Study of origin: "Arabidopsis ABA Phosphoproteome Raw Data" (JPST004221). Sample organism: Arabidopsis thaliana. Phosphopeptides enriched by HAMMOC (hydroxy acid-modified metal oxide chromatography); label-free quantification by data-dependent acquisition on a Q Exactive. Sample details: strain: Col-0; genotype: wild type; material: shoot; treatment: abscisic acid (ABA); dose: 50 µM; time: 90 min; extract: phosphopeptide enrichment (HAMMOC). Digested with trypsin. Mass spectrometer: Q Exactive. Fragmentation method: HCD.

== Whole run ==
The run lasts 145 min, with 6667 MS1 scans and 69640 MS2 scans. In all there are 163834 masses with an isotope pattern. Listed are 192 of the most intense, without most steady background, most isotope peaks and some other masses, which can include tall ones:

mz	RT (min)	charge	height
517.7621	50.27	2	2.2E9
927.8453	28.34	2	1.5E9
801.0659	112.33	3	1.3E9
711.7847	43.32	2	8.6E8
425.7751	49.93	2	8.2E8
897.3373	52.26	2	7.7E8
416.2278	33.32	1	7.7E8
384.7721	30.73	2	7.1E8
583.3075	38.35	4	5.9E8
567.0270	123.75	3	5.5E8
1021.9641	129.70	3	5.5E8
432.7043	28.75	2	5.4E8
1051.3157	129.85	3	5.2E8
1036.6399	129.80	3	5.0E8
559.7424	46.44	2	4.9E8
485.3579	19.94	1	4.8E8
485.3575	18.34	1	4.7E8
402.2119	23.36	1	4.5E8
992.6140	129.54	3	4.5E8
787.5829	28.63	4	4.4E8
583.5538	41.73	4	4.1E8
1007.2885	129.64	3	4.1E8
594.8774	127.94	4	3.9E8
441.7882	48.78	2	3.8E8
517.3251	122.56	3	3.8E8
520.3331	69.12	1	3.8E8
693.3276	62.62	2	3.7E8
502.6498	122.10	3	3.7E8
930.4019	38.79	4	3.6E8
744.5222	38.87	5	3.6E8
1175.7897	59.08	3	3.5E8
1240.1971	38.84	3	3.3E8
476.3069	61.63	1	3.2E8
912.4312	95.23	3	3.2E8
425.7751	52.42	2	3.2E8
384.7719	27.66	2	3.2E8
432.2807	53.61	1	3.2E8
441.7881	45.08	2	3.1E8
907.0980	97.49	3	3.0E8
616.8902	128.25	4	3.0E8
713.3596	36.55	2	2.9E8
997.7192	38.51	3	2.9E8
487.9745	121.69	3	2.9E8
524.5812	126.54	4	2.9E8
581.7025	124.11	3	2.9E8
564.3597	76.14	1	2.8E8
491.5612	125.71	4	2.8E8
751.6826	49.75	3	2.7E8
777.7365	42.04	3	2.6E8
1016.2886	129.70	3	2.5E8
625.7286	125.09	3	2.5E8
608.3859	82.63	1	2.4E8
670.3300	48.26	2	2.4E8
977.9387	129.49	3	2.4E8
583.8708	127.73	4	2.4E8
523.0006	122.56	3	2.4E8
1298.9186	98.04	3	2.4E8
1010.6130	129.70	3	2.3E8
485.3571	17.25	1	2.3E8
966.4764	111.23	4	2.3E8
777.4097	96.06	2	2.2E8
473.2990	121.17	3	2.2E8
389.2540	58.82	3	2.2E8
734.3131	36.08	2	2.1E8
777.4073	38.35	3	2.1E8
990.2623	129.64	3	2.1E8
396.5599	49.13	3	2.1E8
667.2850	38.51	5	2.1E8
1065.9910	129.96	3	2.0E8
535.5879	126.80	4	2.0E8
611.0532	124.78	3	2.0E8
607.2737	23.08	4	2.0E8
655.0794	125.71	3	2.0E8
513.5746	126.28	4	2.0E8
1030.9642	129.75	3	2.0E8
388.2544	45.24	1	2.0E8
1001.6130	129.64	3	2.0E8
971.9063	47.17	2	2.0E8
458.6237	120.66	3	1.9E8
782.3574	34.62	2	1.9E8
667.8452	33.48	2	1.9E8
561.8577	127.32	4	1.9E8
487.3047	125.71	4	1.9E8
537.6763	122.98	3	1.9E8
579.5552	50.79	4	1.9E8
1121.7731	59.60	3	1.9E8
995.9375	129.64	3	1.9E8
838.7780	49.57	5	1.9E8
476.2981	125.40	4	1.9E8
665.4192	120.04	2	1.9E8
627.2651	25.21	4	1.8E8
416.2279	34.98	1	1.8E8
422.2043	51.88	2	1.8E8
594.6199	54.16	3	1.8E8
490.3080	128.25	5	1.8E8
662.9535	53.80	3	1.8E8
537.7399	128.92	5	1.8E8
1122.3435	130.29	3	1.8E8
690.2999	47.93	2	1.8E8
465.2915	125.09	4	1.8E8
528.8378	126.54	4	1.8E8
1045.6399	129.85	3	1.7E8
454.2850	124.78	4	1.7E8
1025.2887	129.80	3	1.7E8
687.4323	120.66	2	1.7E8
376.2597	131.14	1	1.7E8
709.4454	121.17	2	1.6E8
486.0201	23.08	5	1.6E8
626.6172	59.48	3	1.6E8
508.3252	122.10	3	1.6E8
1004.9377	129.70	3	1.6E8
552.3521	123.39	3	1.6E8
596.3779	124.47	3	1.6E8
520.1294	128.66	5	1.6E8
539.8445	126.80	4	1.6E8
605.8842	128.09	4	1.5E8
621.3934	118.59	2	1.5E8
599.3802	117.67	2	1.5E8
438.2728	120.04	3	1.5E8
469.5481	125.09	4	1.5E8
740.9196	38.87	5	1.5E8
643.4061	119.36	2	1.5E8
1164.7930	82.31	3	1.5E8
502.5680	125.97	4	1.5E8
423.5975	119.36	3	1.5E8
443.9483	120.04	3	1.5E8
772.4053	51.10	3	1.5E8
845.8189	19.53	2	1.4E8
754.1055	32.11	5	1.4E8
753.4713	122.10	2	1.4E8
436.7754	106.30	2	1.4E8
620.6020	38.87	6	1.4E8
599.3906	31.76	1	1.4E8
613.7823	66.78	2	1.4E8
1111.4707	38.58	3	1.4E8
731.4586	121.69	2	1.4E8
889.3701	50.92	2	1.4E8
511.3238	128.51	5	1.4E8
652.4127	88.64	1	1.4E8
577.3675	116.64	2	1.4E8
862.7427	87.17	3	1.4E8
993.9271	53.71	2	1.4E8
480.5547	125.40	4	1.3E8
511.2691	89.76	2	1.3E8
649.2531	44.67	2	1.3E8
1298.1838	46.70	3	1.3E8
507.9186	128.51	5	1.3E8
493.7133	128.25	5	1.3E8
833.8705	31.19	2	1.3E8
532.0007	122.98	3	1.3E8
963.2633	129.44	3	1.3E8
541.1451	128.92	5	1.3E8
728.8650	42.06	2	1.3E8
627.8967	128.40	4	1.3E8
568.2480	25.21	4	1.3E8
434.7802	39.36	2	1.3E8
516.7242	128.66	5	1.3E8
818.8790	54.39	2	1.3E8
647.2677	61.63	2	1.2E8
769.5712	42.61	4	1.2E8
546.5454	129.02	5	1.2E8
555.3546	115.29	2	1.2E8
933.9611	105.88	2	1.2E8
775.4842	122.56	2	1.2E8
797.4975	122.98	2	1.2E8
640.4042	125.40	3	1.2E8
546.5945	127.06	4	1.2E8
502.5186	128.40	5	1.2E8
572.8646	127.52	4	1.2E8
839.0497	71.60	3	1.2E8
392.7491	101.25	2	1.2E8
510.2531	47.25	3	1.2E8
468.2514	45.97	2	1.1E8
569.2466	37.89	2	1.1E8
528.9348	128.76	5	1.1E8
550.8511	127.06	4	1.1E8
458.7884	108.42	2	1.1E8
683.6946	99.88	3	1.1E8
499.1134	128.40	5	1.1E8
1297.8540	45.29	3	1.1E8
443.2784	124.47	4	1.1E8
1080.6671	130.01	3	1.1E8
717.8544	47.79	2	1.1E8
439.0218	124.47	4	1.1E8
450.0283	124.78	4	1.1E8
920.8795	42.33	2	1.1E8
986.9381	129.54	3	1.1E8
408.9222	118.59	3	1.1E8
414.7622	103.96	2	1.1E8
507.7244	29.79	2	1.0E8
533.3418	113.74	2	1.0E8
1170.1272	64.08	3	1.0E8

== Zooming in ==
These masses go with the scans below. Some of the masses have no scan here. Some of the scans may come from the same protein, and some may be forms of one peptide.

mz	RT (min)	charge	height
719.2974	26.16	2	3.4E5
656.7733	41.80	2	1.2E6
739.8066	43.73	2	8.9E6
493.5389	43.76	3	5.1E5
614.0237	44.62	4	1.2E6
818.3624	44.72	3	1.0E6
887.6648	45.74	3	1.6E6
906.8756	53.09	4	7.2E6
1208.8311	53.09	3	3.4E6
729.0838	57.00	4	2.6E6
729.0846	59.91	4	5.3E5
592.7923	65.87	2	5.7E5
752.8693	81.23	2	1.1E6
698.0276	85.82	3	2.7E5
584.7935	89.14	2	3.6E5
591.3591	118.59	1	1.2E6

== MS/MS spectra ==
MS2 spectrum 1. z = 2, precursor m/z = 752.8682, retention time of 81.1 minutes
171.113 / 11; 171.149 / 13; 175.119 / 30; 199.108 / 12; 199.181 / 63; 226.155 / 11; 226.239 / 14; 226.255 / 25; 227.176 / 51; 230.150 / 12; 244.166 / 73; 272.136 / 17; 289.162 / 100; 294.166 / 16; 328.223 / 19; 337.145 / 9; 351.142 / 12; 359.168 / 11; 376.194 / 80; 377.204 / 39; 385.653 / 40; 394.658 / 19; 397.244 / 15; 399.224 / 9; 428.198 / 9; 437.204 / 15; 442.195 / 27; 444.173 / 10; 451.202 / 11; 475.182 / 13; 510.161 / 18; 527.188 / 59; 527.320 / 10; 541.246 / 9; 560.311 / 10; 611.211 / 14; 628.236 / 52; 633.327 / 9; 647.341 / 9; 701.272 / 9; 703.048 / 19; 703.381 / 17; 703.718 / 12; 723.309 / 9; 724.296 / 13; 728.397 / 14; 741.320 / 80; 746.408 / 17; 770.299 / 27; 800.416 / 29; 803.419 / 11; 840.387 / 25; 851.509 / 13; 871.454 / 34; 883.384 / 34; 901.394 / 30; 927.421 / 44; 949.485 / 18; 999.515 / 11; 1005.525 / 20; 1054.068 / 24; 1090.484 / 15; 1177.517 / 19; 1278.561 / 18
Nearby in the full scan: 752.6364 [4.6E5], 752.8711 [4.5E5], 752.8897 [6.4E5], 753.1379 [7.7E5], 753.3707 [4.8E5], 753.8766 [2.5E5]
Fragment matches:
| m/z | ion |
|---|---|
| 175.119 | y1 |
| 199.181 | a2 |
| 227.176 | b2 |
| 272.136 | y2-NH3 |
| 289.162 | y2 |
| 328.223 | b3 |
| 359.168 | y3-NH3 |
| 376.194 | y3 |
| 397.244 | b4-H2O |
| 437.204 | SYSV internal |
| 510.161 | y4-NH3 |
| 527.188 | y4 |
| 560.311 | b5-H2O |
| 611.211 | y5-NH3 |
| 628.236 | y5 |
| 647.341 | b6-H2O |
| 723.309 | y6-H2O |
| 724.296 | y6-NH3 |
| 741.320 | y6 |
| 746.408 | b7-H2O |
| 840.387 | y7 |
| 927.421 | y8 |
| 1090.484 | y9 |
| 1177.517 | y10 |
| 1278.561 | y11 |
Interpretation: LLTSYSVLTC[Trioxidation]SNR
P(correct): 90%
Source protein: Flavone 3'-O-methyltransferase 1 (OMT1, Q9FK25)

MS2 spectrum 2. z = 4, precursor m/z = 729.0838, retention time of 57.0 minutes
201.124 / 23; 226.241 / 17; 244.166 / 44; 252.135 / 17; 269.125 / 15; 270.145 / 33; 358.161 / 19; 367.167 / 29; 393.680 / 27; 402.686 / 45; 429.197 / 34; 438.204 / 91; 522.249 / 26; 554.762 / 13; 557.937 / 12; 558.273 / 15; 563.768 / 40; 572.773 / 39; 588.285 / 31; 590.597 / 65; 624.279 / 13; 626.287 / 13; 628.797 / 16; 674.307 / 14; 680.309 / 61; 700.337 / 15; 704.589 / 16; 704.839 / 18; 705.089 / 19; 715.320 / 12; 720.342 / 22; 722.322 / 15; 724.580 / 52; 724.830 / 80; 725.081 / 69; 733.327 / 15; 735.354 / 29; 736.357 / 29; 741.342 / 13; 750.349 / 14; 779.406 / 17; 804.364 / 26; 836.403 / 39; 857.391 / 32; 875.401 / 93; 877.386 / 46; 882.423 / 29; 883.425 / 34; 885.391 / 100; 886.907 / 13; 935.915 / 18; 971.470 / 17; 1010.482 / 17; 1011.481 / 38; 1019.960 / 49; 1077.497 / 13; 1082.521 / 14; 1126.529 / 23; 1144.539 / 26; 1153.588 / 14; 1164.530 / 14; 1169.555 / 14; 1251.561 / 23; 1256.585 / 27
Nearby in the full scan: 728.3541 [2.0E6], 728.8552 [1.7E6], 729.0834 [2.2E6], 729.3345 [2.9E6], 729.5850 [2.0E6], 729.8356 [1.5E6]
Fragment matches:
| m/z | ion |
|---|---|
| 244.166 | y2 |
| 252.135 | PAT-H2O internal |
| 269.125 | PGN internal |
| 270.145 | PAT internal |
| 358.161 | b6-H2O++ |
| 367.167 | b6++ |
| 393.680 | b7-H2O++ |
| 402.686 | b7++ |
| 429.197 | b8-H2O++ |
| 438.204 | b8++ |
| 522.249 | b10++ |
| 563.768 | b11-H2O++ |
| 572.773 | b11++ |
| 590.597 | y16+++ |
| 624.279 | y17+++ |
| 626.287 | y11++ |
| 680.309 | y19+++ |
| 704.589 | precursor-H3PO4++++ |
| 704.839 | precursor-H3PO4++++ 13C |
| 705.089 | precursor-H3PO4++++ 13C2 |
| 715.320 | b6-H2O |
| 724.580 | precursor-H2O++++ |
| 724.830 | precursor-NH3++++ |
| 725.081 | precursor-NH3++++ 13C |
| 733.327 | b6 |
| 741.342 | b15-H2O++ |
| 750.349 | b15++ |
| 779.406 | y7-H3PO4 |
| 804.364 | b7 |
| 836.403 | y16-H3PO4++ |
| 857.391 | b8-H2O |
| 875.401 | b8 |
| 877.386 | y7 |
| 885.391 | y16++ |
| 935.915 | y17++ |
| 1019.960 | y19++ |
| 1077.497 | y9 |
| 1126.529 | b11-H2O |
| 1144.539 | b11 |
| 1153.588 | y11-H3PO4 |
| 1164.530 | y10 |
| 1251.561 | y11 |
Interpretation: ETHEVHAAPATPGNSYSSSITDHLS[Phospho]PK
P(correct): 70%
Competing matches: ETHEVHAAPATPGNSYSSSIT[Phospho]DHLSPK, 15%
Source protein: Calmodulin-binding transcription activator 5 (CAMTA5, O23463)
Further peaks fit a co-eluting peptide: SISSAQFFGNQNR, 2+, precursor 728.35. Ions: b2 201.124, y5 588.285, y6 735.354, y7 882.423, y8 1010.482

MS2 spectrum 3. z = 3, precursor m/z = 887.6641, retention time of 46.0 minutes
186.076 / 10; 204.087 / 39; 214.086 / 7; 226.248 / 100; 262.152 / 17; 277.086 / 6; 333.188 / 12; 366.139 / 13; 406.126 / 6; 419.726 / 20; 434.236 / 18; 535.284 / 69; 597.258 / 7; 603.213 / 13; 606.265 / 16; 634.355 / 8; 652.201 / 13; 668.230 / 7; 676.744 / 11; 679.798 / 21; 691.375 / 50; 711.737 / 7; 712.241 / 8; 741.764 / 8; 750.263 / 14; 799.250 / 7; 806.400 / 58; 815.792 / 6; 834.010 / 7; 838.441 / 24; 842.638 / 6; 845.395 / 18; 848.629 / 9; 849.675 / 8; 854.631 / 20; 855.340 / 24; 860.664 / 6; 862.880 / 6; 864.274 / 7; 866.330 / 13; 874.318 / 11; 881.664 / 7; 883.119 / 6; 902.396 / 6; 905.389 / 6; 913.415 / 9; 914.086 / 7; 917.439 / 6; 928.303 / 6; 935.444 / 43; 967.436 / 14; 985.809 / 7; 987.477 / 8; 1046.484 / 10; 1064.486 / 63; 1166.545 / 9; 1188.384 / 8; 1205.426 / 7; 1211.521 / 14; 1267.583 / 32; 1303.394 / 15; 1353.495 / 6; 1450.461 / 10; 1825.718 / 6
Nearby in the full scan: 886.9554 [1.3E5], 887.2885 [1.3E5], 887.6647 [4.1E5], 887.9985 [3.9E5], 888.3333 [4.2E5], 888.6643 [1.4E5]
Fragment matches:
| m/z | ion |
|---|---|
| 262.152 | y2 |
| 277.086 | M[Oxidation]E internal |
| 333.188 | y3 |
| 406.126 | M[Oxidation]EE internal |
| 434.236 | y4 |
| 535.284 | y5 |
| 597.258 | y11-H2O++ |
| 603.213 | b10-H3PO4++ |
| 606.265 | y11++ |
| 634.355 | y6 |
| 652.201 | b10++ |
| 676.744 | b11-H3PO4++ |
| 679.798 | y12++ |
| 691.375 | y7 |
| 750.263 | b12-H3PO4++ |
| 799.250 | b12++ |
| 806.400 | y8 |
| 866.330 | precursor-CH4SO+++ |
| 874.318 | b7-H3PO4 |
| 881.664 | precursor-H2O+++ |
| 917.439 | y9-H2O |
| 928.303 | b14++ |
| 935.444 | y9 |
| 985.809 | b15++ |
| 1046.484 | y10-H2O |
| 1064.486 | y10 |
| 1205.426 | b10-H3PO4 |
| 1211.521 | y11 |
| 1303.394 | b10 |
| 1450.461 | b11 |
Interpretation: YM[Oxidation]HNNS[Phospho]ESEDFM[Oxidation]EEDGVTTASR
P(correct): 70%
Competing matches: YM[Oxidation]HNNSES[Phospho]EDFM[Oxidation]EEDGVTTASR, 30%
Source protein: Zinc-finger homeodomain protein 4 (ZHD4, Q9M9S0)

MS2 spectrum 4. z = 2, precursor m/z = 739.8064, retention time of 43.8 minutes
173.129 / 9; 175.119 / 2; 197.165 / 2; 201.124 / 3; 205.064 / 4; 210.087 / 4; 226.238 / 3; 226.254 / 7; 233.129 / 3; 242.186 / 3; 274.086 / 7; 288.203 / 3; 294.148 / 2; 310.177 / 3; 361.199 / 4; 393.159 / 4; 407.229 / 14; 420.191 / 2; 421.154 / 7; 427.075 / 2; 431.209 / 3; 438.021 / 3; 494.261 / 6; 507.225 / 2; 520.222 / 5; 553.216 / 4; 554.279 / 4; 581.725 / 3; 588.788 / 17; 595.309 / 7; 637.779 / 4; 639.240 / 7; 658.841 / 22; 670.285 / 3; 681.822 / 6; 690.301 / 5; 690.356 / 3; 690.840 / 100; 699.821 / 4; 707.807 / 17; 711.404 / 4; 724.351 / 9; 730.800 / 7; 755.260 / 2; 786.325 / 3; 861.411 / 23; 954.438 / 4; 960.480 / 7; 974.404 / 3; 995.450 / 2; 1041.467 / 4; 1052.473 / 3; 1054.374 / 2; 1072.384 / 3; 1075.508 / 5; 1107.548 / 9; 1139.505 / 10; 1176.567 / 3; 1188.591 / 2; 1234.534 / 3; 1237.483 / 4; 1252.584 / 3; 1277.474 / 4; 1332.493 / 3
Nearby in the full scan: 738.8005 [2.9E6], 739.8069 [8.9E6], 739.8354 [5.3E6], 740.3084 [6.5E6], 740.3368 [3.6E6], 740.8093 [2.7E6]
Fragment matches:
| m/z | ion |
|---|---|
| 205.064 | b2 |
| 274.086 | b3-H3PO4 |
| 310.177 | y2 |
| 407.229 | y3 |
| 421.154 | b4-H3PO4 |
| 431.209 | y7++ |
| 494.261 | y4 |
| 520.222 | b5-H3PO4 |
| 554.279 | y9++ |
| 588.788 | y10-H3PO4++ |
| 595.309 | y5 |
| 637.779 | y10++ |
| 707.807 | precursor-CH4SO++ |
| 724.351 | y6 |
| 730.800 | precursor-H2O++ |
| 755.260 | b6 |
| 786.325 | b7-H3PO4 |
| 861.411 | y7 |
| 960.480 | y8 |
| 974.404 | b9-H3PO4 |
| 1054.374 | b9-H2O |
| 1072.384 | b9 |
| 1107.548 | y9 |
| 1176.567 | y10-H3PO4 |
| 1332.493 | b11 |
Interpretation: GM[Oxidation]S[Phospho]FVHETSPYK
P(correct): 99%
Source protein: Aldo-keto reductase family 4 member C10 (AKR4C10, Q84TF0)

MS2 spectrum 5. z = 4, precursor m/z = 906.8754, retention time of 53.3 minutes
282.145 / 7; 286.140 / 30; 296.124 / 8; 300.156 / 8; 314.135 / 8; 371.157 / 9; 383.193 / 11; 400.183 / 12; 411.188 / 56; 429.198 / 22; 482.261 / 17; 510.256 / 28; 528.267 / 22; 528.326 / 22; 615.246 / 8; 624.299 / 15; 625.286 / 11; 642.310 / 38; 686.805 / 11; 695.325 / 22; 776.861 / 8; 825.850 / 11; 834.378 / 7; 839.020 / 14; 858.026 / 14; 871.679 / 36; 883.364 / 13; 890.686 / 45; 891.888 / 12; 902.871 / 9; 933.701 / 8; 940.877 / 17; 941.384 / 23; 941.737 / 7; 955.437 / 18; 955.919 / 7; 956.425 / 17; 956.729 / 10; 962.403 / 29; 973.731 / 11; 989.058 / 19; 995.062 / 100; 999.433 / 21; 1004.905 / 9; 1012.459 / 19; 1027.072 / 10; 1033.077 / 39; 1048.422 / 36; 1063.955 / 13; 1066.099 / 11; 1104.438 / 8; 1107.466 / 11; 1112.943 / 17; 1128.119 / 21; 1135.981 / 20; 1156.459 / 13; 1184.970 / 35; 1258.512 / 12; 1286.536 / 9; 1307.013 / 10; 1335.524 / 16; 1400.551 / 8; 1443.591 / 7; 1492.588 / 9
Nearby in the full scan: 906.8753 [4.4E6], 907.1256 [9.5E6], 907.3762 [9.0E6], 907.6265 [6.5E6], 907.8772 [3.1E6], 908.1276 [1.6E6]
Fragment matches:
| m/z | ion |
|---|---|
| 282.145 | b3-H2O |
| 286.140 | GEV internal |
| 296.124 | PSE-H2O internal |
| 300.156 | b3 |
| 314.135 | PSE internal |
| 371.157 | PSEG internal |
| 400.183 | GEVN internal |
| 411.188 | b4-H2O |
| 429.198 | b4 |
| 510.256 | b5-H2O |
| 528.267 | b5 |
| 528.326 | y4 |
| 615.246 | PSEGPM[Oxidation] internal |
| 624.299 | b6-H2O |
| 625.286 | b6-NH3 |
| 642.310 | b6 |
| 686.805 | y10++ |
| 695.325 | y5 |
| 776.861 | y12-H3PO4++ |
| 825.850 | y12++ |
| 834.378 | y13-H3PO4++ |
| 871.679 | y21+++ |
| 883.364 | y13++ |
| 890.686 | y22+++ |
| 891.888 | y14-H3PO4++ |
| 933.701 | y23+++ |
| 940.877 | y14++ |
| 941.384 | y14++ 13C |
| 955.437 | b9 |
| 955.919 | y15-H3PO4++ |
| 995.062 | y25+++ |
| 999.433 | y16-H3PO4++ |
| 1004.905 | y15++ |
| 1012.459 | b10 |
| 1033.077 | y26+++ |
| 1048.422 | y16++ |
| 1063.955 | y17-H3PO4++ |
| 1066.099 | y27+++ |
| 1104.438 | y17-NH3++ |
| 1107.466 | y18-H3PO4++ |
| 1112.943 | y17++ |
| 1128.119 | y29+++ |
| 1135.981 | y19-H3PO4++ |
| 1156.459 | y18++ |
| 1184.970 | y19++ |
| 1286.536 | y22-H3PO4++ |
| 1307.013 | y21++ |
| 1335.524 | y22++ |
Interpretation: EIGEVNPSEGPM[Oxidation]GSESQDDYDNYERDS[Phospho]PQRK
P(correct): 99%
Source protein: SUPPRESSOR-OF-WHITE-APRICOT/SURP RNA-binding domain containing protein 1 (SWAP1, O49570)

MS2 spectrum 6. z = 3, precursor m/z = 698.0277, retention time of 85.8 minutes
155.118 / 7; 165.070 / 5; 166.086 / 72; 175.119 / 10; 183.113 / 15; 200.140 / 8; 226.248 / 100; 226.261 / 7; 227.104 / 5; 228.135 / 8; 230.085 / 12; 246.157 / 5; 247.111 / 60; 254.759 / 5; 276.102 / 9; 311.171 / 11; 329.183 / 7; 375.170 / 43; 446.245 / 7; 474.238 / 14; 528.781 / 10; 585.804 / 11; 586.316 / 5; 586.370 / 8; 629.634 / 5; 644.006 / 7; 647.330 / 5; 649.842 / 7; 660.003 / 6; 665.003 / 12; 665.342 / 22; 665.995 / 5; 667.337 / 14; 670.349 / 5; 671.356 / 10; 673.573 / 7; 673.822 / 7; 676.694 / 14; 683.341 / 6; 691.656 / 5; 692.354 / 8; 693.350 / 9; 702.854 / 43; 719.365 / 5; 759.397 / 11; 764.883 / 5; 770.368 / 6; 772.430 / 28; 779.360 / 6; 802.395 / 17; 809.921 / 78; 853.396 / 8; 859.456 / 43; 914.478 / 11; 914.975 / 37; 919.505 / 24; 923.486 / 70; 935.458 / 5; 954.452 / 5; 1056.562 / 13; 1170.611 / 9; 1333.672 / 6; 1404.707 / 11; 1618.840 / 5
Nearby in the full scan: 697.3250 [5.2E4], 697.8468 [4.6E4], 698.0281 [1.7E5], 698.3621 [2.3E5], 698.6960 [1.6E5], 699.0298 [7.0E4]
Fragment matches:
| m/z | ion |
|---|---|
| 175.119 | y1 |
| 183.113 | b2-CH4SO |
| 200.140 | QV-CO internal |
| 228.135 | QV internal |
| 247.111 | b2 |
| 276.102 | M[Oxidation]Q internal |
| 311.171 | b3-CH4SO |
| 329.183 | QVT internal |
| 375.170 | b3 |
| 446.245 | a4 |
| 474.238 | b4 |
| 528.781 | y9++ |
| 585.804 | y10++ |
| 586.370 | y5 |
| 665.003 | y17+++ |
| 665.342 | y17+++ 13C |
| 667.337 | y11++ |
| 676.694 | precursor-CH4SO+++ |
| 692.354 | precursor-NH3+++ |
| 702.854 | y12++ |
| 759.397 | b7 |
| 772.430 | y7 |
| 809.921 | y14++ |
| 859.456 | y15++ |
| 914.478 | y16-H2O++ |
| 914.975 | y16-NH3++ |
| 919.505 | y8 |
| 923.486 | y16++ |
| 1056.562 | y9 |
| 1170.611 | y10 |
| 1333.672 | y11 |
| 1404.707 | y12 |
| 1618.840 | y14 |
Interpretation: VM[Oxidation]QVTIAYNHFGEGLIQR
P(correct): 99%
Source protein: Probable pectate lyase 8 (At3g07010, Q9M8Z8) (or a close relative)

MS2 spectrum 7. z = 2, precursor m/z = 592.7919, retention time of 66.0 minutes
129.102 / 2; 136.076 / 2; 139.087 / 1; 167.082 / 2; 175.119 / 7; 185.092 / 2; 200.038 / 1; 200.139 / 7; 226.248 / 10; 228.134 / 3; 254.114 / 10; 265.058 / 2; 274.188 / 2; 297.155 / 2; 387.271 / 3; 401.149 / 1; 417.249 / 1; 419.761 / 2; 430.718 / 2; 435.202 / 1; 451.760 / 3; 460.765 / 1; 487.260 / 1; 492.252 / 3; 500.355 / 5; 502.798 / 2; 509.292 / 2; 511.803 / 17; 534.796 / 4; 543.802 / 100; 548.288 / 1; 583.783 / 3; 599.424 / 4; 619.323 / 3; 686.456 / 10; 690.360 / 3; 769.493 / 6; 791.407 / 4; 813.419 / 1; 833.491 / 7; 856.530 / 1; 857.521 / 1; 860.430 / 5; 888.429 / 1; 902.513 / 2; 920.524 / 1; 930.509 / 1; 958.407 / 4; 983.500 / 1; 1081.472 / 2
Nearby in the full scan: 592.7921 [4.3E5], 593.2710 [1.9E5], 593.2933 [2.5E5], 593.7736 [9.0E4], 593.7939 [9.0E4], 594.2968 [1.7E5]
Fragment matches:
| m/z | ion |
|---|---|
| 167.082 | b2-H3PO4 |
| 175.119 | y1 |
| 185.092 | PS internal |
| 254.114 | b3-H3PO4 |
| 265.058 | b2 |
| 274.188 | y2 |
| 387.271 | y3 |
| 401.149 | b4-H3PO4 |
| 417.249 | y7++ |
| 451.760 | y8-H2O++ |
| 460.765 | y8++ |
| 500.355 | y4 |
| 509.292 | y9++ |
| 543.802 | precursor-H3PO4++ |
| 583.783 | precursor-H2O++ |
| 599.424 | y5 |
| 686.456 | y6 |
| 769.493 | y7-CH4SO |
| 813.419 | b8-H3PO4 |
| 833.491 | y7 |
| 856.530 | y8-CH4SO |
| 902.513 | y8-H2O |
| 920.524 | y8 |
Interpretation: S[Phospho]PSM[Oxidation]SVLLVR
P(correct): 99%
Source protein: Transducin/WD40 repeat-like superfamily protein (At5g02430, A0A178UCH9)

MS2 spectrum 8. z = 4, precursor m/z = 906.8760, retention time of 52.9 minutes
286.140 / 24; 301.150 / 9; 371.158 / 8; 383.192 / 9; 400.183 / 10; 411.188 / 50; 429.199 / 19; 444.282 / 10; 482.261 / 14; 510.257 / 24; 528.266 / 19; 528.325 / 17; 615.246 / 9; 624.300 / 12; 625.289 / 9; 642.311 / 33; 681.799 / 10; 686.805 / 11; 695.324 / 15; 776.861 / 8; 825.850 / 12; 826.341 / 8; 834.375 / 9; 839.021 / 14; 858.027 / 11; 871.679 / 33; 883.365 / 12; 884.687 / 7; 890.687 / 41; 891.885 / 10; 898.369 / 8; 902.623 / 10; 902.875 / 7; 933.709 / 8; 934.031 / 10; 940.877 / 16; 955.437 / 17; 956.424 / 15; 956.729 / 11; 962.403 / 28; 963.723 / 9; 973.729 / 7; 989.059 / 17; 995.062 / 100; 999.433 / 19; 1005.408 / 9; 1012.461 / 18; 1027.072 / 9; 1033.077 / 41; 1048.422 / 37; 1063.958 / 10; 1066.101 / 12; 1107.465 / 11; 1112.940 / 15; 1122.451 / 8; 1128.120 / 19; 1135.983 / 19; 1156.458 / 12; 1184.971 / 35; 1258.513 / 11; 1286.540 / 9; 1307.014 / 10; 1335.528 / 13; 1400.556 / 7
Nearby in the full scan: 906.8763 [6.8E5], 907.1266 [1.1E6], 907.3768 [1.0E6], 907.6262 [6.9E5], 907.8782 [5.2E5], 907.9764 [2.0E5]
Same precursor as scan 5 and at about the same time. Recurring here: that scan's y21+++, y22++, y22+++, y23+++, y25+++, y26+++, y27+++ and y29+++.
Fragment matches:
| m/z | ion |
|---|---|
| 286.140 | GEV internal |
| 371.158 | PSEG internal |
| 400.183 | GEVN internal |
| 411.188 | b4-H2O |
| 429.199 | b4 |
| 510.257 | b5-H2O |
| 528.266 | b5 |
| 528.325 | y4 |
| 615.246 | PSEGPM[Oxidation] internal |
| 624.300 | b6-H2O |
| 625.289 | b6-NH3 |
| 642.311 | b6 |
| 686.805 | y10++ |
| 695.324 | y5 |
| 776.861 | y12-H3PO4++ |
| 825.850 | y12++ |
| 834.375 | y13-H3PO4++ |
| 871.679 | y21+++ |
| 883.365 | y13++ |
| 890.687 | y22+++ |
| 891.885 | y14-H3PO4++ |
| 902.623 | precursor-NH3++++ |
| 902.875 | precursor-NH3++++ 13C |
| 933.709 | y23+++ |
| 940.877 | y14++ |
| 955.437 | b9 |
| 995.062 | y25+++ |
| 999.433 | y16-H3PO4++ |
| 1012.461 | b10 |
| 1033.077 | y26+++ |
| 1048.422 | y16++ |
| 1063.958 | y17-H3PO4++ |
| 1066.101 | y27+++ |
| 1107.465 | y18-H3PO4++ |
| 1112.940 | y17++ |
| 1128.120 | y29+++ |
| 1135.983 | y19-H3PO4++ |
| 1156.458 | y18++ |
| 1184.971 | y19++ |
| 1286.540 | y22-H3PO4++ |
| 1307.014 | y21++ |
| 1335.528 | y22++ |
Interpretation: EIGEVNPSEGPM[Oxidation]GSESQDDYDNYERDS[Phospho]PQRK
P(correct): 99%
Source protein: SUPPRESSOR-OF-WHITE-APRICOT/SURP RNA-binding domain containing protein 1 (SWAP1, O49570)

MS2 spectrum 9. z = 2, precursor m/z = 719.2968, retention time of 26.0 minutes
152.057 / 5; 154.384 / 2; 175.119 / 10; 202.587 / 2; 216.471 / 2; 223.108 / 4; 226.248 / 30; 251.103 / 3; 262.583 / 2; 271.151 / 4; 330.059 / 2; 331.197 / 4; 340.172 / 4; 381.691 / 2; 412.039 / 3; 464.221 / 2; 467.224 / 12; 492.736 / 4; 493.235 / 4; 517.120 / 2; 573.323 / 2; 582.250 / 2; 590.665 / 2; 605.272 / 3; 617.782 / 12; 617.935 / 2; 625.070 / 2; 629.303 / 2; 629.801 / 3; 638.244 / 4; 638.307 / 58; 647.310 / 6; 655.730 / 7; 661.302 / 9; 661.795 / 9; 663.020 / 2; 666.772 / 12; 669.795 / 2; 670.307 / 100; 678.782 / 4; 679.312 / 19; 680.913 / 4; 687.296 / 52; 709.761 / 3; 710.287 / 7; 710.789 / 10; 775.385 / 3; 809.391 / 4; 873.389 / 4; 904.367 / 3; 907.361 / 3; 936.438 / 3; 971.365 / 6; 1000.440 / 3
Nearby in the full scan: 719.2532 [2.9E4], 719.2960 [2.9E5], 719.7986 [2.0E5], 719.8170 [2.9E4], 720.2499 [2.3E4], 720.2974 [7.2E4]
Fragment matches:
| m/z | ion |
|---|---|
| 175.119 | y1 |
| 271.151 | b2 |
| 340.172 | b3-H3PO4 |
| 467.224 | y3 |
| 582.250 | y4 |
| 670.307 | precursor-H3PO4++ |
| 687.296 | precursor-CH4SO++ |
| 710.287 | precursor-H2O++ |
| 710.789 | precursor-H2O++ 13C |
| 873.389 | b8-H3PO4 |
| 907.361 | b8-CH4SO |
| 936.438 | y8-CH4SO |
| 971.365 | b8 |
| 1000.440 | y8 |
Interpretation: RNS[Phospho]M[Oxidation]SAIDYER
P(correct): 95%
Source protein: Uncharacterized protein AT4g13630 (F18A5.20, Q9SVP9)

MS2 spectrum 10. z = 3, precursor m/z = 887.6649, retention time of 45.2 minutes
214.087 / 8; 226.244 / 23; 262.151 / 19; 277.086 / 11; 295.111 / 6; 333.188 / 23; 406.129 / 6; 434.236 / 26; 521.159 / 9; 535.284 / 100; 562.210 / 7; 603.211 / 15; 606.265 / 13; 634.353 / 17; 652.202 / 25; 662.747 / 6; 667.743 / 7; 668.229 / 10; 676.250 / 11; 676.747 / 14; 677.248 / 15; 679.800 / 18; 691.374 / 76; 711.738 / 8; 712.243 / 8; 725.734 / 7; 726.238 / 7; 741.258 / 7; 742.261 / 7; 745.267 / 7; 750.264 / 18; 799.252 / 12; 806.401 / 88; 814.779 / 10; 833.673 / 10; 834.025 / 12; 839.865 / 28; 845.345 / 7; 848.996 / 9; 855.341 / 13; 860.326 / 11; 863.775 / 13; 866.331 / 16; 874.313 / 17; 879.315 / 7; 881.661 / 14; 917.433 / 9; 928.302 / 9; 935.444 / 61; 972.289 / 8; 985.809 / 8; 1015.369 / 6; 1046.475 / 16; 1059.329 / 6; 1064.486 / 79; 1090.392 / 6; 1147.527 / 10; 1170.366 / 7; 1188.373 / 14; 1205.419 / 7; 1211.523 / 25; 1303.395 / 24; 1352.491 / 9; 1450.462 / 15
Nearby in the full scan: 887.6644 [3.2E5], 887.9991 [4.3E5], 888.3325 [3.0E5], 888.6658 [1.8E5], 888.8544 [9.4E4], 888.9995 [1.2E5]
Fragment matches:
| m/z | ion |
|---|---|
| 262.151 | y2 |
| 277.086 | M[Oxidation]E internal |
| 295.111 | FM[Oxidation] internal |
| 333.188 | y3 |
| 406.129 | M[Oxidation]EE internal |
| 434.236 | y4 |
| 521.159 | b8-H2O++ |
| 535.284 | y5 |
| 562.210 | b4 |
| 603.211 | b10-H3PO4++ |
| 606.265 | y11++ |
| 634.353 | y6 |
| 652.202 | b10++ |
| 676.250 | b5 |
| 676.747 | b11-H3PO4++ |
| 677.248 | b11-H3PO4++ 13C |
| 679.800 | y12++ |
| 691.374 | y7 |
| 725.734 | b11++ |
| 726.238 | b11++ 13C |
| 745.267 | b6-H3PO4 |
| 750.264 | b12-H3PO4++ |
| 799.252 | b12++ |
| 806.401 | y8 |
| 814.779 | b13-H3PO4++ |
| 845.345 | y15++ |
| 863.775 | b13++ |
| 866.331 | precursor-CH4SO+++ |
| 874.313 | b7-H3PO4 |
| 879.315 | b14-H3PO4++ |
| 881.661 | precursor-H2O+++ |
| 917.433 | y9-H2O |
| 928.302 | b14++ |
| 935.444 | y9 |
| 972.289 | b7 |
| 985.809 | b15++ |
| 1046.475 | y10-H2O |
| 1059.329 | b8 |
| 1064.486 | y10 |
| 1090.392 | b9-H3PO4 |
| 1147.527 | y11-CH4SO |
| 1170.366 | b9-H2O |
| 1188.373 | b9 |
| 1205.419 | b10-H3PO4 |
| 1211.523 | y11 |
| 1303.395 | b10 |
| 1352.491 | b11-H3PO4 |
| 1450.462 | b11 |
Interpretation: YM[Oxidation]HNNS[Phospho]ESEDFM[Oxidation]EEDGVTTASR
P(correct): 98%
Source protein: Zinc-finger homeodomain protein 4 (ZHD4, Q9M9S0)

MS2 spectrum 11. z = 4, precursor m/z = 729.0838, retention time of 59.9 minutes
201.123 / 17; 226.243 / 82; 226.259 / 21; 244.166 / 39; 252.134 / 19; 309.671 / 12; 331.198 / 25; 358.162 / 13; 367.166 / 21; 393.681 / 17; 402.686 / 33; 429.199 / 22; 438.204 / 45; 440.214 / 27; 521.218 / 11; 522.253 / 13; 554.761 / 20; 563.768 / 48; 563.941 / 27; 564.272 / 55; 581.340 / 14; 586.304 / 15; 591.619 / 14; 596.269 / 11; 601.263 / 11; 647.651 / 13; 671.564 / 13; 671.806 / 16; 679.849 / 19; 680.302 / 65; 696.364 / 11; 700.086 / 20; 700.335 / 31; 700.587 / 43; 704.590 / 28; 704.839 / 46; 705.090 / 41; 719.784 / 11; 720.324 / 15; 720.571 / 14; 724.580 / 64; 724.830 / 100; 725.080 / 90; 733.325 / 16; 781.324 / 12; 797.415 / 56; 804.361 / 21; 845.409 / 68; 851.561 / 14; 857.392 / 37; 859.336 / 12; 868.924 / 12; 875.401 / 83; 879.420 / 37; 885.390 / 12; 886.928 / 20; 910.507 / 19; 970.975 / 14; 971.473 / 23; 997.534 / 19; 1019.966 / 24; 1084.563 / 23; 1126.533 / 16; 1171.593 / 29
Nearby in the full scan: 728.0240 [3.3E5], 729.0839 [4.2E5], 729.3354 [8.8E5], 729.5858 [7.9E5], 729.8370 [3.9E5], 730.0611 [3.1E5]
Fragment matches:
| m/z | ion |
|---|---|
| 201.123 | SI internal |
| 244.166 | y2 |
| 331.198 | y3 |
| 358.162 | b6-H2O++ |
| 367.166 | b6++ |
| 393.681 | b7-H2O++ |
| 402.686 | b7++ |
| 429.199 | b8-H2O++ |
| 438.204 | b8++ |
| 522.253 | b10++ |
| 563.768 | b11-H3PO4++ |
| 563.941 | y16+++ |
| 564.272 | y16+++ 13C |
| 581.340 | y5 |
| 586.304 | y11++ |
| 596.269 | b5 |
| 671.564 | y25++++ |
| 680.302 | y19+++ |
| 696.364 | y6 |
| 704.590 | precursor-H3PO4++++ |
| 704.839 | precursor-H3PO4++++ 13C |
| 705.090 | precursor-H3PO4++++ 13C2 |
| 724.580 | precursor-H2O++++ |
| 724.830 | precursor-NH3++++ |
| 725.080 | precursor-NH3++++ 13C |
| 733.325 | b6 |
| 781.324 | b15-H2O++ |
| 797.415 | y7 |
| 804.361 | b7 |
| 845.409 | y16++ |
| 857.392 | b8-H2O |
| 875.401 | b8 |
| 886.928 | y17-H3PO4++ |
| 910.507 | y8 |
| 970.975 | y19-H3PO4++ |
| 971.473 | y19-H3PO4++ 13C |
| 997.534 | y9 |
| 1019.966 | y19++ |
| 1084.563 | y10 |
| 1126.533 | b11-H3PO4 |
| 1171.593 | y11 |
Interpretation: ETHEVHAAPAT[Phospho]PGNSYSSSITDHLSPK
P(correct): 95%
Source protein: Calmodulin-binding transcription activator 5 (CAMTA5, O23463)

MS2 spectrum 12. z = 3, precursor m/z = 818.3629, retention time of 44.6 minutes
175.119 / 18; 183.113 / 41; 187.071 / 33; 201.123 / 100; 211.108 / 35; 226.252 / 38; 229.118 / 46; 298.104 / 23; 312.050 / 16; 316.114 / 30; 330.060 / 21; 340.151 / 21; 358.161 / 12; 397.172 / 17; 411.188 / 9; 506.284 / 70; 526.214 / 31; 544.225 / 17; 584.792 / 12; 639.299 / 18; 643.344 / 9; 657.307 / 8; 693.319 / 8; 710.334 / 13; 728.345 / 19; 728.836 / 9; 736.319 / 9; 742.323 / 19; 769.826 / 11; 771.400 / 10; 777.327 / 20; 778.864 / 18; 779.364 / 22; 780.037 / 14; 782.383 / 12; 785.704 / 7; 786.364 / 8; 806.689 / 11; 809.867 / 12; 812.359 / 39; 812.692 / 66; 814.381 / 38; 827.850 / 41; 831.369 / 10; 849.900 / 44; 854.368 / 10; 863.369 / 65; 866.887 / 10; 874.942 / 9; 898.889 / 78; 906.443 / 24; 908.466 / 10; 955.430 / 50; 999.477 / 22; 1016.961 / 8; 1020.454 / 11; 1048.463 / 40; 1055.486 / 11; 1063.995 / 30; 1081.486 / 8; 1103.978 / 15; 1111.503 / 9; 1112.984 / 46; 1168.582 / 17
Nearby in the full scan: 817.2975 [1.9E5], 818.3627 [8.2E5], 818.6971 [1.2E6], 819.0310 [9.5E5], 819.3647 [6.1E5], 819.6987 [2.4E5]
Fragment matches:
| m/z | ion |
|---|---|
| 175.119 | y1 |
| 187.071 | EG internal |
| 201.123 | a2 |
| 211.108 | b2-H2O |
| 229.118 | b2 |
| 298.104 | EGE-H2O internal |
| 316.114 | EGE internal |
| 340.151 | b3-H2O |
| 358.161 | b3 |
| 397.172 | b4-H2O |
| 506.284 | y4 |
| 526.214 | b5-H2O |
| 544.225 | b5 |
| 584.792 | y9++ |
| 639.299 | b6-H2O |
| 643.344 | y5 |
| 657.307 | b6 |
| 710.334 | b7-H2O |
| 728.345 | b7 |
| 742.323 | y19+++ |
| 771.400 | y6 |
| 777.327 | y12++ |
| 778.864 | y13-H3PO4++ |
| 779.364 | y13-H3PO4++ 13C |
| 785.704 | precursor-H3PO4+++ |
| 812.359 | precursor-H2O+++ |
| 812.692 | precursor-NH3+++ |
| 814.381 | y14-H3PO4++ |
| 827.850 | y13++ |
| 831.369 | y14-CH4SO++ |
| 849.900 | y15-H3PO4++ |
| 854.368 | y14-H2O++ |
| 863.369 | y14++ |
| 866.887 | y15-CH4SO++ |
| 898.889 | y15++ |
| 906.443 | y16-H3PO4++ |
| 908.466 | y7 |
| 955.430 | y16++ |
| 999.477 | y18-H3PO4++ |
| 1048.463 | y18++ |
| 1063.995 | y19-H3PO4++ |
| 1103.978 | y19-H2O++ |
| 1112.984 | y19++ |
| 1168.582 | y9 |
Interpretation: EVEGELAATAM[Oxidation]S[Phospho]PYHQHPPHR
P(correct): 99%
Source protein: Zinc-finger homeodomain protein 4 (ZHD4, Q9M9S0)

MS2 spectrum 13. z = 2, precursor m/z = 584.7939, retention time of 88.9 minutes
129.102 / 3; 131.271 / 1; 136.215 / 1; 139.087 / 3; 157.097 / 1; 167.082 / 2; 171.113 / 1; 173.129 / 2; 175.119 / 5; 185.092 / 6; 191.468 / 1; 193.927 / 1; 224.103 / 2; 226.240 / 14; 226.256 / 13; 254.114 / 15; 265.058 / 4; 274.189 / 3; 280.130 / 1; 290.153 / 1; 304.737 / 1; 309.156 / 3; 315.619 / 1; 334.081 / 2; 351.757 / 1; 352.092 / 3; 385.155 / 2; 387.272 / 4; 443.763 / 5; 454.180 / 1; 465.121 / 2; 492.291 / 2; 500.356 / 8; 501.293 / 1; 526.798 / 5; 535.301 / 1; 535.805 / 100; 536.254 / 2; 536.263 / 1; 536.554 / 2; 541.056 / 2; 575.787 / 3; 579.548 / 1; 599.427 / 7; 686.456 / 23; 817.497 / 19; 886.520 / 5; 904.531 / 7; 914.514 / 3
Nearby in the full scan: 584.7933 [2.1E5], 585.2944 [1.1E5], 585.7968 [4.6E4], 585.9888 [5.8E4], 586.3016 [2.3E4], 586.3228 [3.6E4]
Compared with scan 7, this peptide measures about 16.00 Da lighter. Shared peaks include scan 7's b2, y1, y2, y3, y4, y5 and y6. Moved by the same mass, divided by the ion's charge: scan 7's y7 to 817.497, y8 to 904.531, y9++ to 501.293.
Fragment matches:
| m/z | ion |
|---|---|
| 157.097 | PS-CO internal |
| 167.082 | b2-H3PO4 |
| 175.119 | y1 |
| 185.092 | PS internal |
| 254.114 | b3-H3PO4 |
| 265.058 | b2 |
| 274.189 | y2 |
| 334.081 | b3-H2O |
| 352.092 | b3 |
| 385.155 | b4-H3PO4 |
| 387.272 | y3 |
| 443.763 | y8-H2O++ |
| 465.121 | b4-H2O |
| 492.291 | y9-H2O++ |
| 500.356 | y4 |
| 501.293 | y9++ |
| 535.805 | precursor-H3PO4++ |
| 575.787 | precursor-H2O++ |
| 599.427 | y5 |
| 686.456 | y6 |
| 817.497 | y7 |
| 886.520 | y8-H2O |
| 904.531 | y8 |
Interpretation: S[Phospho]PSMSVLLVR
P(correct): 85%
Competing matches: SPS[Phospho]MSVLLVR, 10%
Source protein: Transducin/WD40 repeat-like superfamily protein (At5g02430, A0A178UCH9)

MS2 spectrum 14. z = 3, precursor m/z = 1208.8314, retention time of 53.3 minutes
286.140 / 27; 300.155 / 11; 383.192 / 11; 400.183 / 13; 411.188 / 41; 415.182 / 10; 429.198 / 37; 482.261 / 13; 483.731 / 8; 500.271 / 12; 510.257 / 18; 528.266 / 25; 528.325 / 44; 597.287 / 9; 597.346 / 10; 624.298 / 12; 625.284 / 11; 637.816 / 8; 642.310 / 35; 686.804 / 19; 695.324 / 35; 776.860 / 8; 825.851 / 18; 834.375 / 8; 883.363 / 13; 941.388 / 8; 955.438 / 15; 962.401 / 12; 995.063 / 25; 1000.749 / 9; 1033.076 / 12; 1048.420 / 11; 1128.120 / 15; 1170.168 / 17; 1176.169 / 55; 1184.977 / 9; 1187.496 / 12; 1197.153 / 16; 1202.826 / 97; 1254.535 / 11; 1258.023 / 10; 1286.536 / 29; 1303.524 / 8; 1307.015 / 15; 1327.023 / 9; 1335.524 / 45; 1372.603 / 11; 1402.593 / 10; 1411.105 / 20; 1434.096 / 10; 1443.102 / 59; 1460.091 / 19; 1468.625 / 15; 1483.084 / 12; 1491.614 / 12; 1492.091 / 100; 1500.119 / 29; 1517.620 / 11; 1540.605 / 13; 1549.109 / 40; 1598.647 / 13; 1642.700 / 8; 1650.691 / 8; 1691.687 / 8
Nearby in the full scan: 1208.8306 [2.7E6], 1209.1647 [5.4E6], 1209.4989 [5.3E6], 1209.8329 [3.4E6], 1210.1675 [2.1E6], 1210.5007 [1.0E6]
Same neutral mass as scan 5, at another charge and at about the same time. Shared peaks include scan 5's y10++, y12++, y13++, y16++, y19++, y21++, y22++ and y29+++.
Fragment matches:
| m/z | ion |
|---|---|
| 286.140 | GEV internal |
| 300.155 | b3 |
| 400.183 | GEVN internal |
| 411.188 | b4-H2O |
| 429.198 | b4 |
| 483.731 | y7++ |
| 500.271 | a5 |
| 510.257 | b5-H2O |
| 528.266 | b5 |
| 528.325 | y4 |
| 597.346 | y5-H3PO4 |
| 624.298 | b6-H2O |
| 625.284 | b6-NH3 |
| 637.816 | y10-H3PO4++ |
| 642.310 | b6 |
| 686.804 | y10++ |
| 695.324 | y5 |
| 776.860 | y12-H3PO4++ |
| 825.851 | y12++ |
| 834.375 | y13-H3PO4++ |
| 883.363 | y13++ |
| 955.438 | b9 |
| 1048.420 | y16++ |
| 1128.120 | y29+++ |
| 1176.169 | precursor-H3PO4+++ |
| 1184.977 | y19++ |
| 1187.496 | precursor-CH4SO+++ |
| 1202.826 | precursor-H2O+++ |
| 1258.023 | y21-H3PO4++ |
| 1286.536 | y22-H3PO4++ |
| 1303.524 | y22-CH4SO++ |
| 1307.015 | y21++ |
| 1327.023 | y22-NH3++ |
| 1335.524 | y22++ |
| 1372.603 | y10 |
| 1443.102 | y25-H3PO4++ |
| 1460.091 | y25-CH4SO++ |
| 1483.084 | y25-H2O++ |
| 1492.091 | y25++ |
| 1540.605 | y26-NH3++ |
| 1598.647 | y27++ |
| 1642.700 | y29-H3PO4++ |
| 1650.691 | y12 |
| 1691.687 | y29++ |
Interpretation: EIGEVNPSEGPM[Oxidation]GSESQDDYDNYERDS[Phospho]PQRK
P(correct): 99%
Source protein: SUPPRESSOR-OF-WHITE-APRICOT/SURP RNA-binding domain containing protein 1 (SWAP1, O49570)

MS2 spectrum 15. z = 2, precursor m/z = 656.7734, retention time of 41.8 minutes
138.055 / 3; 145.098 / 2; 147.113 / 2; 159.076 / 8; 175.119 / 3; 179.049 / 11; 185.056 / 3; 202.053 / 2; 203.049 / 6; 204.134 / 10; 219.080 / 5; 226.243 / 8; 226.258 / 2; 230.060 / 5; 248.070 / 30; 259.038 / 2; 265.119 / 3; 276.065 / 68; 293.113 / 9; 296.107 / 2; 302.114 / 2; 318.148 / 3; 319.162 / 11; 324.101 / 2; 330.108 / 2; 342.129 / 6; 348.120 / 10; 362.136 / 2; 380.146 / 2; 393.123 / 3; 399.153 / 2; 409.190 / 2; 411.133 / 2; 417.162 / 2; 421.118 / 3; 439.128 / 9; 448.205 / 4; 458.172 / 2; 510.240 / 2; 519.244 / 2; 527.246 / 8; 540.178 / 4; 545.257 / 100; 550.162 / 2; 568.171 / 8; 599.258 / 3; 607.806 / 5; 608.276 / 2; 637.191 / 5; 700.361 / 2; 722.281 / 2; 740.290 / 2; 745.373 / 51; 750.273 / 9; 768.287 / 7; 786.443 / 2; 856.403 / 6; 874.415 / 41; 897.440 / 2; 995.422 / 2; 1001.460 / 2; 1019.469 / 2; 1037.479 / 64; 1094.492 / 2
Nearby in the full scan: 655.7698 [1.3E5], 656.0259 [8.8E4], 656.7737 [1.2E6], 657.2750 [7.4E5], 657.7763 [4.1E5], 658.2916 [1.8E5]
Fragment matches:
| m/z | ion |
|---|---|
| 147.113 | y1 |
| 204.134 | y2 |
| 248.070 | a2 |
| 259.038 | b2-NH3 |
| 265.119 | YE-CO internal |
| 276.065 | b2 |
| 293.113 | YE internal |
| 296.107 | C[Carbamidomethyl]Y-CO internal |
| 319.162 | y3 |
| 324.101 | C[Carbamidomethyl]Y internal |
| 342.129 | PED internal |
| 362.136 | YES-H2O internal |
| 380.146 | YES internal |
| 399.153 | PEDG internal |
| 411.133 | a3 |
| 421.118 | b3-H2O |
| 439.128 | b3 |
| 448.205 | y4 |
| 510.240 | y9-H2O++ |
| 519.244 | y9++ |
| 527.246 | y5-H2O |
| 540.178 | a4 |
| 545.257 | y5 |
| 550.162 | b4-H2O |
| 568.171 | b4 |
| 599.258 | y10++ |
| 637.191 | b5-H2O |
| 740.290 | a6 |
| 745.373 | y7 |
| 750.273 | b6-H2O |
| 768.287 | b6 |
| 856.403 | y8-H2O |
| 874.415 | y8 |
| 1019.469 | y9-H2O |
| 1037.479 | y9 |
Interpretation: N[Deamidated]C[Carbamidomethyl]YESLPEDGK
P(correct): 99%
Source protein: Flavone 3'-O-methyltransferase 1 (OMT1, Q9FK25)

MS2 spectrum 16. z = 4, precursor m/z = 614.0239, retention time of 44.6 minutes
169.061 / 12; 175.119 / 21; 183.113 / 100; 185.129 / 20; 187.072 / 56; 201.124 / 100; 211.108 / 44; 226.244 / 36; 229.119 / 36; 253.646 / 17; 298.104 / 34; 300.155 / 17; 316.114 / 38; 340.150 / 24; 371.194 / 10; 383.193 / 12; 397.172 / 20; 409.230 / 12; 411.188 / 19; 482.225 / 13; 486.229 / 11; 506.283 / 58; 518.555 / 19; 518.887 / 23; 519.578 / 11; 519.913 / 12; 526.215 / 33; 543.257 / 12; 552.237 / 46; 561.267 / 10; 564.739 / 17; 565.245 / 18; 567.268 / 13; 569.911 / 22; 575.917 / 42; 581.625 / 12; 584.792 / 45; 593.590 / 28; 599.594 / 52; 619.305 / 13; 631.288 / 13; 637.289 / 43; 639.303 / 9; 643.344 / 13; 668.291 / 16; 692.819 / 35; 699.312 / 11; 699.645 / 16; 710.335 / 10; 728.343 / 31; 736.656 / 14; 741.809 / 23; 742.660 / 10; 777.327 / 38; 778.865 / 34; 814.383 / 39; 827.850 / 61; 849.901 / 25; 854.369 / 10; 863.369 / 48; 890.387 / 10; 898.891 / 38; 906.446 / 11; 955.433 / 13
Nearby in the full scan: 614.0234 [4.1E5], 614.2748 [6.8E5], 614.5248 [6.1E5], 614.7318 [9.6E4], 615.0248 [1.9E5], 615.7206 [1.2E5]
Same neutral mass as scan 12, at another charge and at about the same time. Shared peaks include that scan's y4, y5, y9++, y12++, y13++, y14++, y15++ and y16++.
Fragment matches:
| m/z | ion |
|---|---|
| 169.061 | EG-H2O internal |
| 175.119 | y1 |
| 185.129 | LA internal |
| 187.072 | EG internal |
| 201.124 | a2 |
| 211.108 | b2-H2O |
| 229.119 | b2 |
| 253.646 | y4++ |
| 298.104 | EGE-H2O internal |
| 300.155 | GEL internal |
| 316.114 | EGE internal |
| 340.150 | b3-H2O |
| 371.194 | GELA internal |
| 397.172 | b4-H2O |
| 409.230 | y3 |
| 506.283 | y4 |
| 518.555 | y12+++ |
| 518.887 | y12+++ 13C |
| 526.215 | b5-H2O |
| 552.237 | y13+++ |
| 575.917 | y14+++ |
| 584.792 | y9++ |
| 599.594 | y15+++ |
| 619.305 | y10-H3PO4++ |
| 637.289 | y16+++ |
| 639.303 | b6-H2O |
| 643.344 | y5 |
| 668.291 | y10++ |
| 692.819 | y11-H3PO4++ |
| 699.312 | y18+++ |
| 699.645 | y18+++ 13C |
| 710.335 | b7-H2O |
| 728.343 | b7 |
| 741.809 | y11++ |
| 777.327 | y12++ |
| 778.865 | y13-H3PO4++ |
| 814.383 | y14-H3PO4++ |
| 827.850 | y13++ |
| 849.901 | y15-H3PO4++ |
| 854.369 | y14-H2O++ |
| 863.369 | y14++ |
| 898.891 | y15++ |
| 906.446 | y16-H3PO4++ |
| 955.433 | y16++ |
Interpretation: EVEGELAATAM[Oxidation]S[Phospho]PYHQHPPHR
P(correct): 99%
Source protein: Zinc-finger homeodomain protein 4 (ZHD4, Q9M9S0)

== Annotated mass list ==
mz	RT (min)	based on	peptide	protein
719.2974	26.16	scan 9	RNS[Phospho]M[Oxidation]SAIDYER	F18A5.20
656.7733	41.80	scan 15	N[Deamidated]C[Carbamidomethyl]YESLPEDGK	OMT1
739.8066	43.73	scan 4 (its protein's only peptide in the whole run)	GM[Oxidation]S[Phospho]FVHETSPYK	AKR4C10 (rests on one peptide)
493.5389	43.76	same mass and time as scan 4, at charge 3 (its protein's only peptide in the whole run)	GM[Oxidation]S[Phospho]FVHETSPYK	AKR4C10 (rests on one peptide)
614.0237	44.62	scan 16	EVEGELAATAM[Oxidation]S[Phospho]PYHQHPPHR	ZHD4
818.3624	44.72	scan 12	EVEGELAATAM[Oxidation]S[Phospho]PYHQHPPHR	ZHD4
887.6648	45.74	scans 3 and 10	YM[Oxidation]HNNS[Phospho]ESEDFM[Oxidation]EEDGVTTASR	ZHD4
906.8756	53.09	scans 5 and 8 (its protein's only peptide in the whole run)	EIGEVNPSEGPM[Oxidation]GSESQDDYDNYERDS[Phospho]PQRK	SWAP1 (rests on one peptide)
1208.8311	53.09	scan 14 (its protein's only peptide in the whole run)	EIGEVNPSEGPM[Oxidation]GSESQDDYDNYERDS[Phospho]PQRK	SWAP1 (rests on one peptide)
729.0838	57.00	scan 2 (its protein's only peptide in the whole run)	ETHEVHAAPATPGNSYSSSITDHLS[Phospho]PK (site uncertain)	CAMTA5 (rests on one peptide)
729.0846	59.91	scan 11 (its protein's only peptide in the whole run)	ETHEVHAAPAT[Phospho]PGNSYSSSITDHLSPK	CAMTA5 (rests on one peptide)
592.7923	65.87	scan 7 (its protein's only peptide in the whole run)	S[Phospho]PSM[Oxidation]SVLLVR	Transducin/WD40 repeat-like superfamily protein (A0A178UCH9) (rests on one peptide)
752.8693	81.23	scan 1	LLTSYSVLTC[Trioxidation]SNR	OMT1
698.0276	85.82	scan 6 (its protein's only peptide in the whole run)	VM[Oxidation]QVTIAYNHFGEGLIQR	At3g07010 (or a close relative) (rests on one peptide)
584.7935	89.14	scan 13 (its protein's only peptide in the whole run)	S[Phospho]PSMSVLLVR (site uncertain)	Transducin/WD40 repeat-like superfamily protein (A0A178UCH9) (rests on one peptide)
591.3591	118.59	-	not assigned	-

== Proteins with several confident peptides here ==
- Scans 1 and 15: 2 peptides of Flavone 3'-O-methyltransferase 1 (OMT1, Q9FK25). These scans cover residues 81-93 and 280-290 of its 363 residues.
- Scans 3, 10, 12 and 16: 2 peptides of Zinc-finger homeodomain protein 4 (ZHD4, Q9M9S0). These scans cover residues 139-159 and 187-208 of its 312 residues.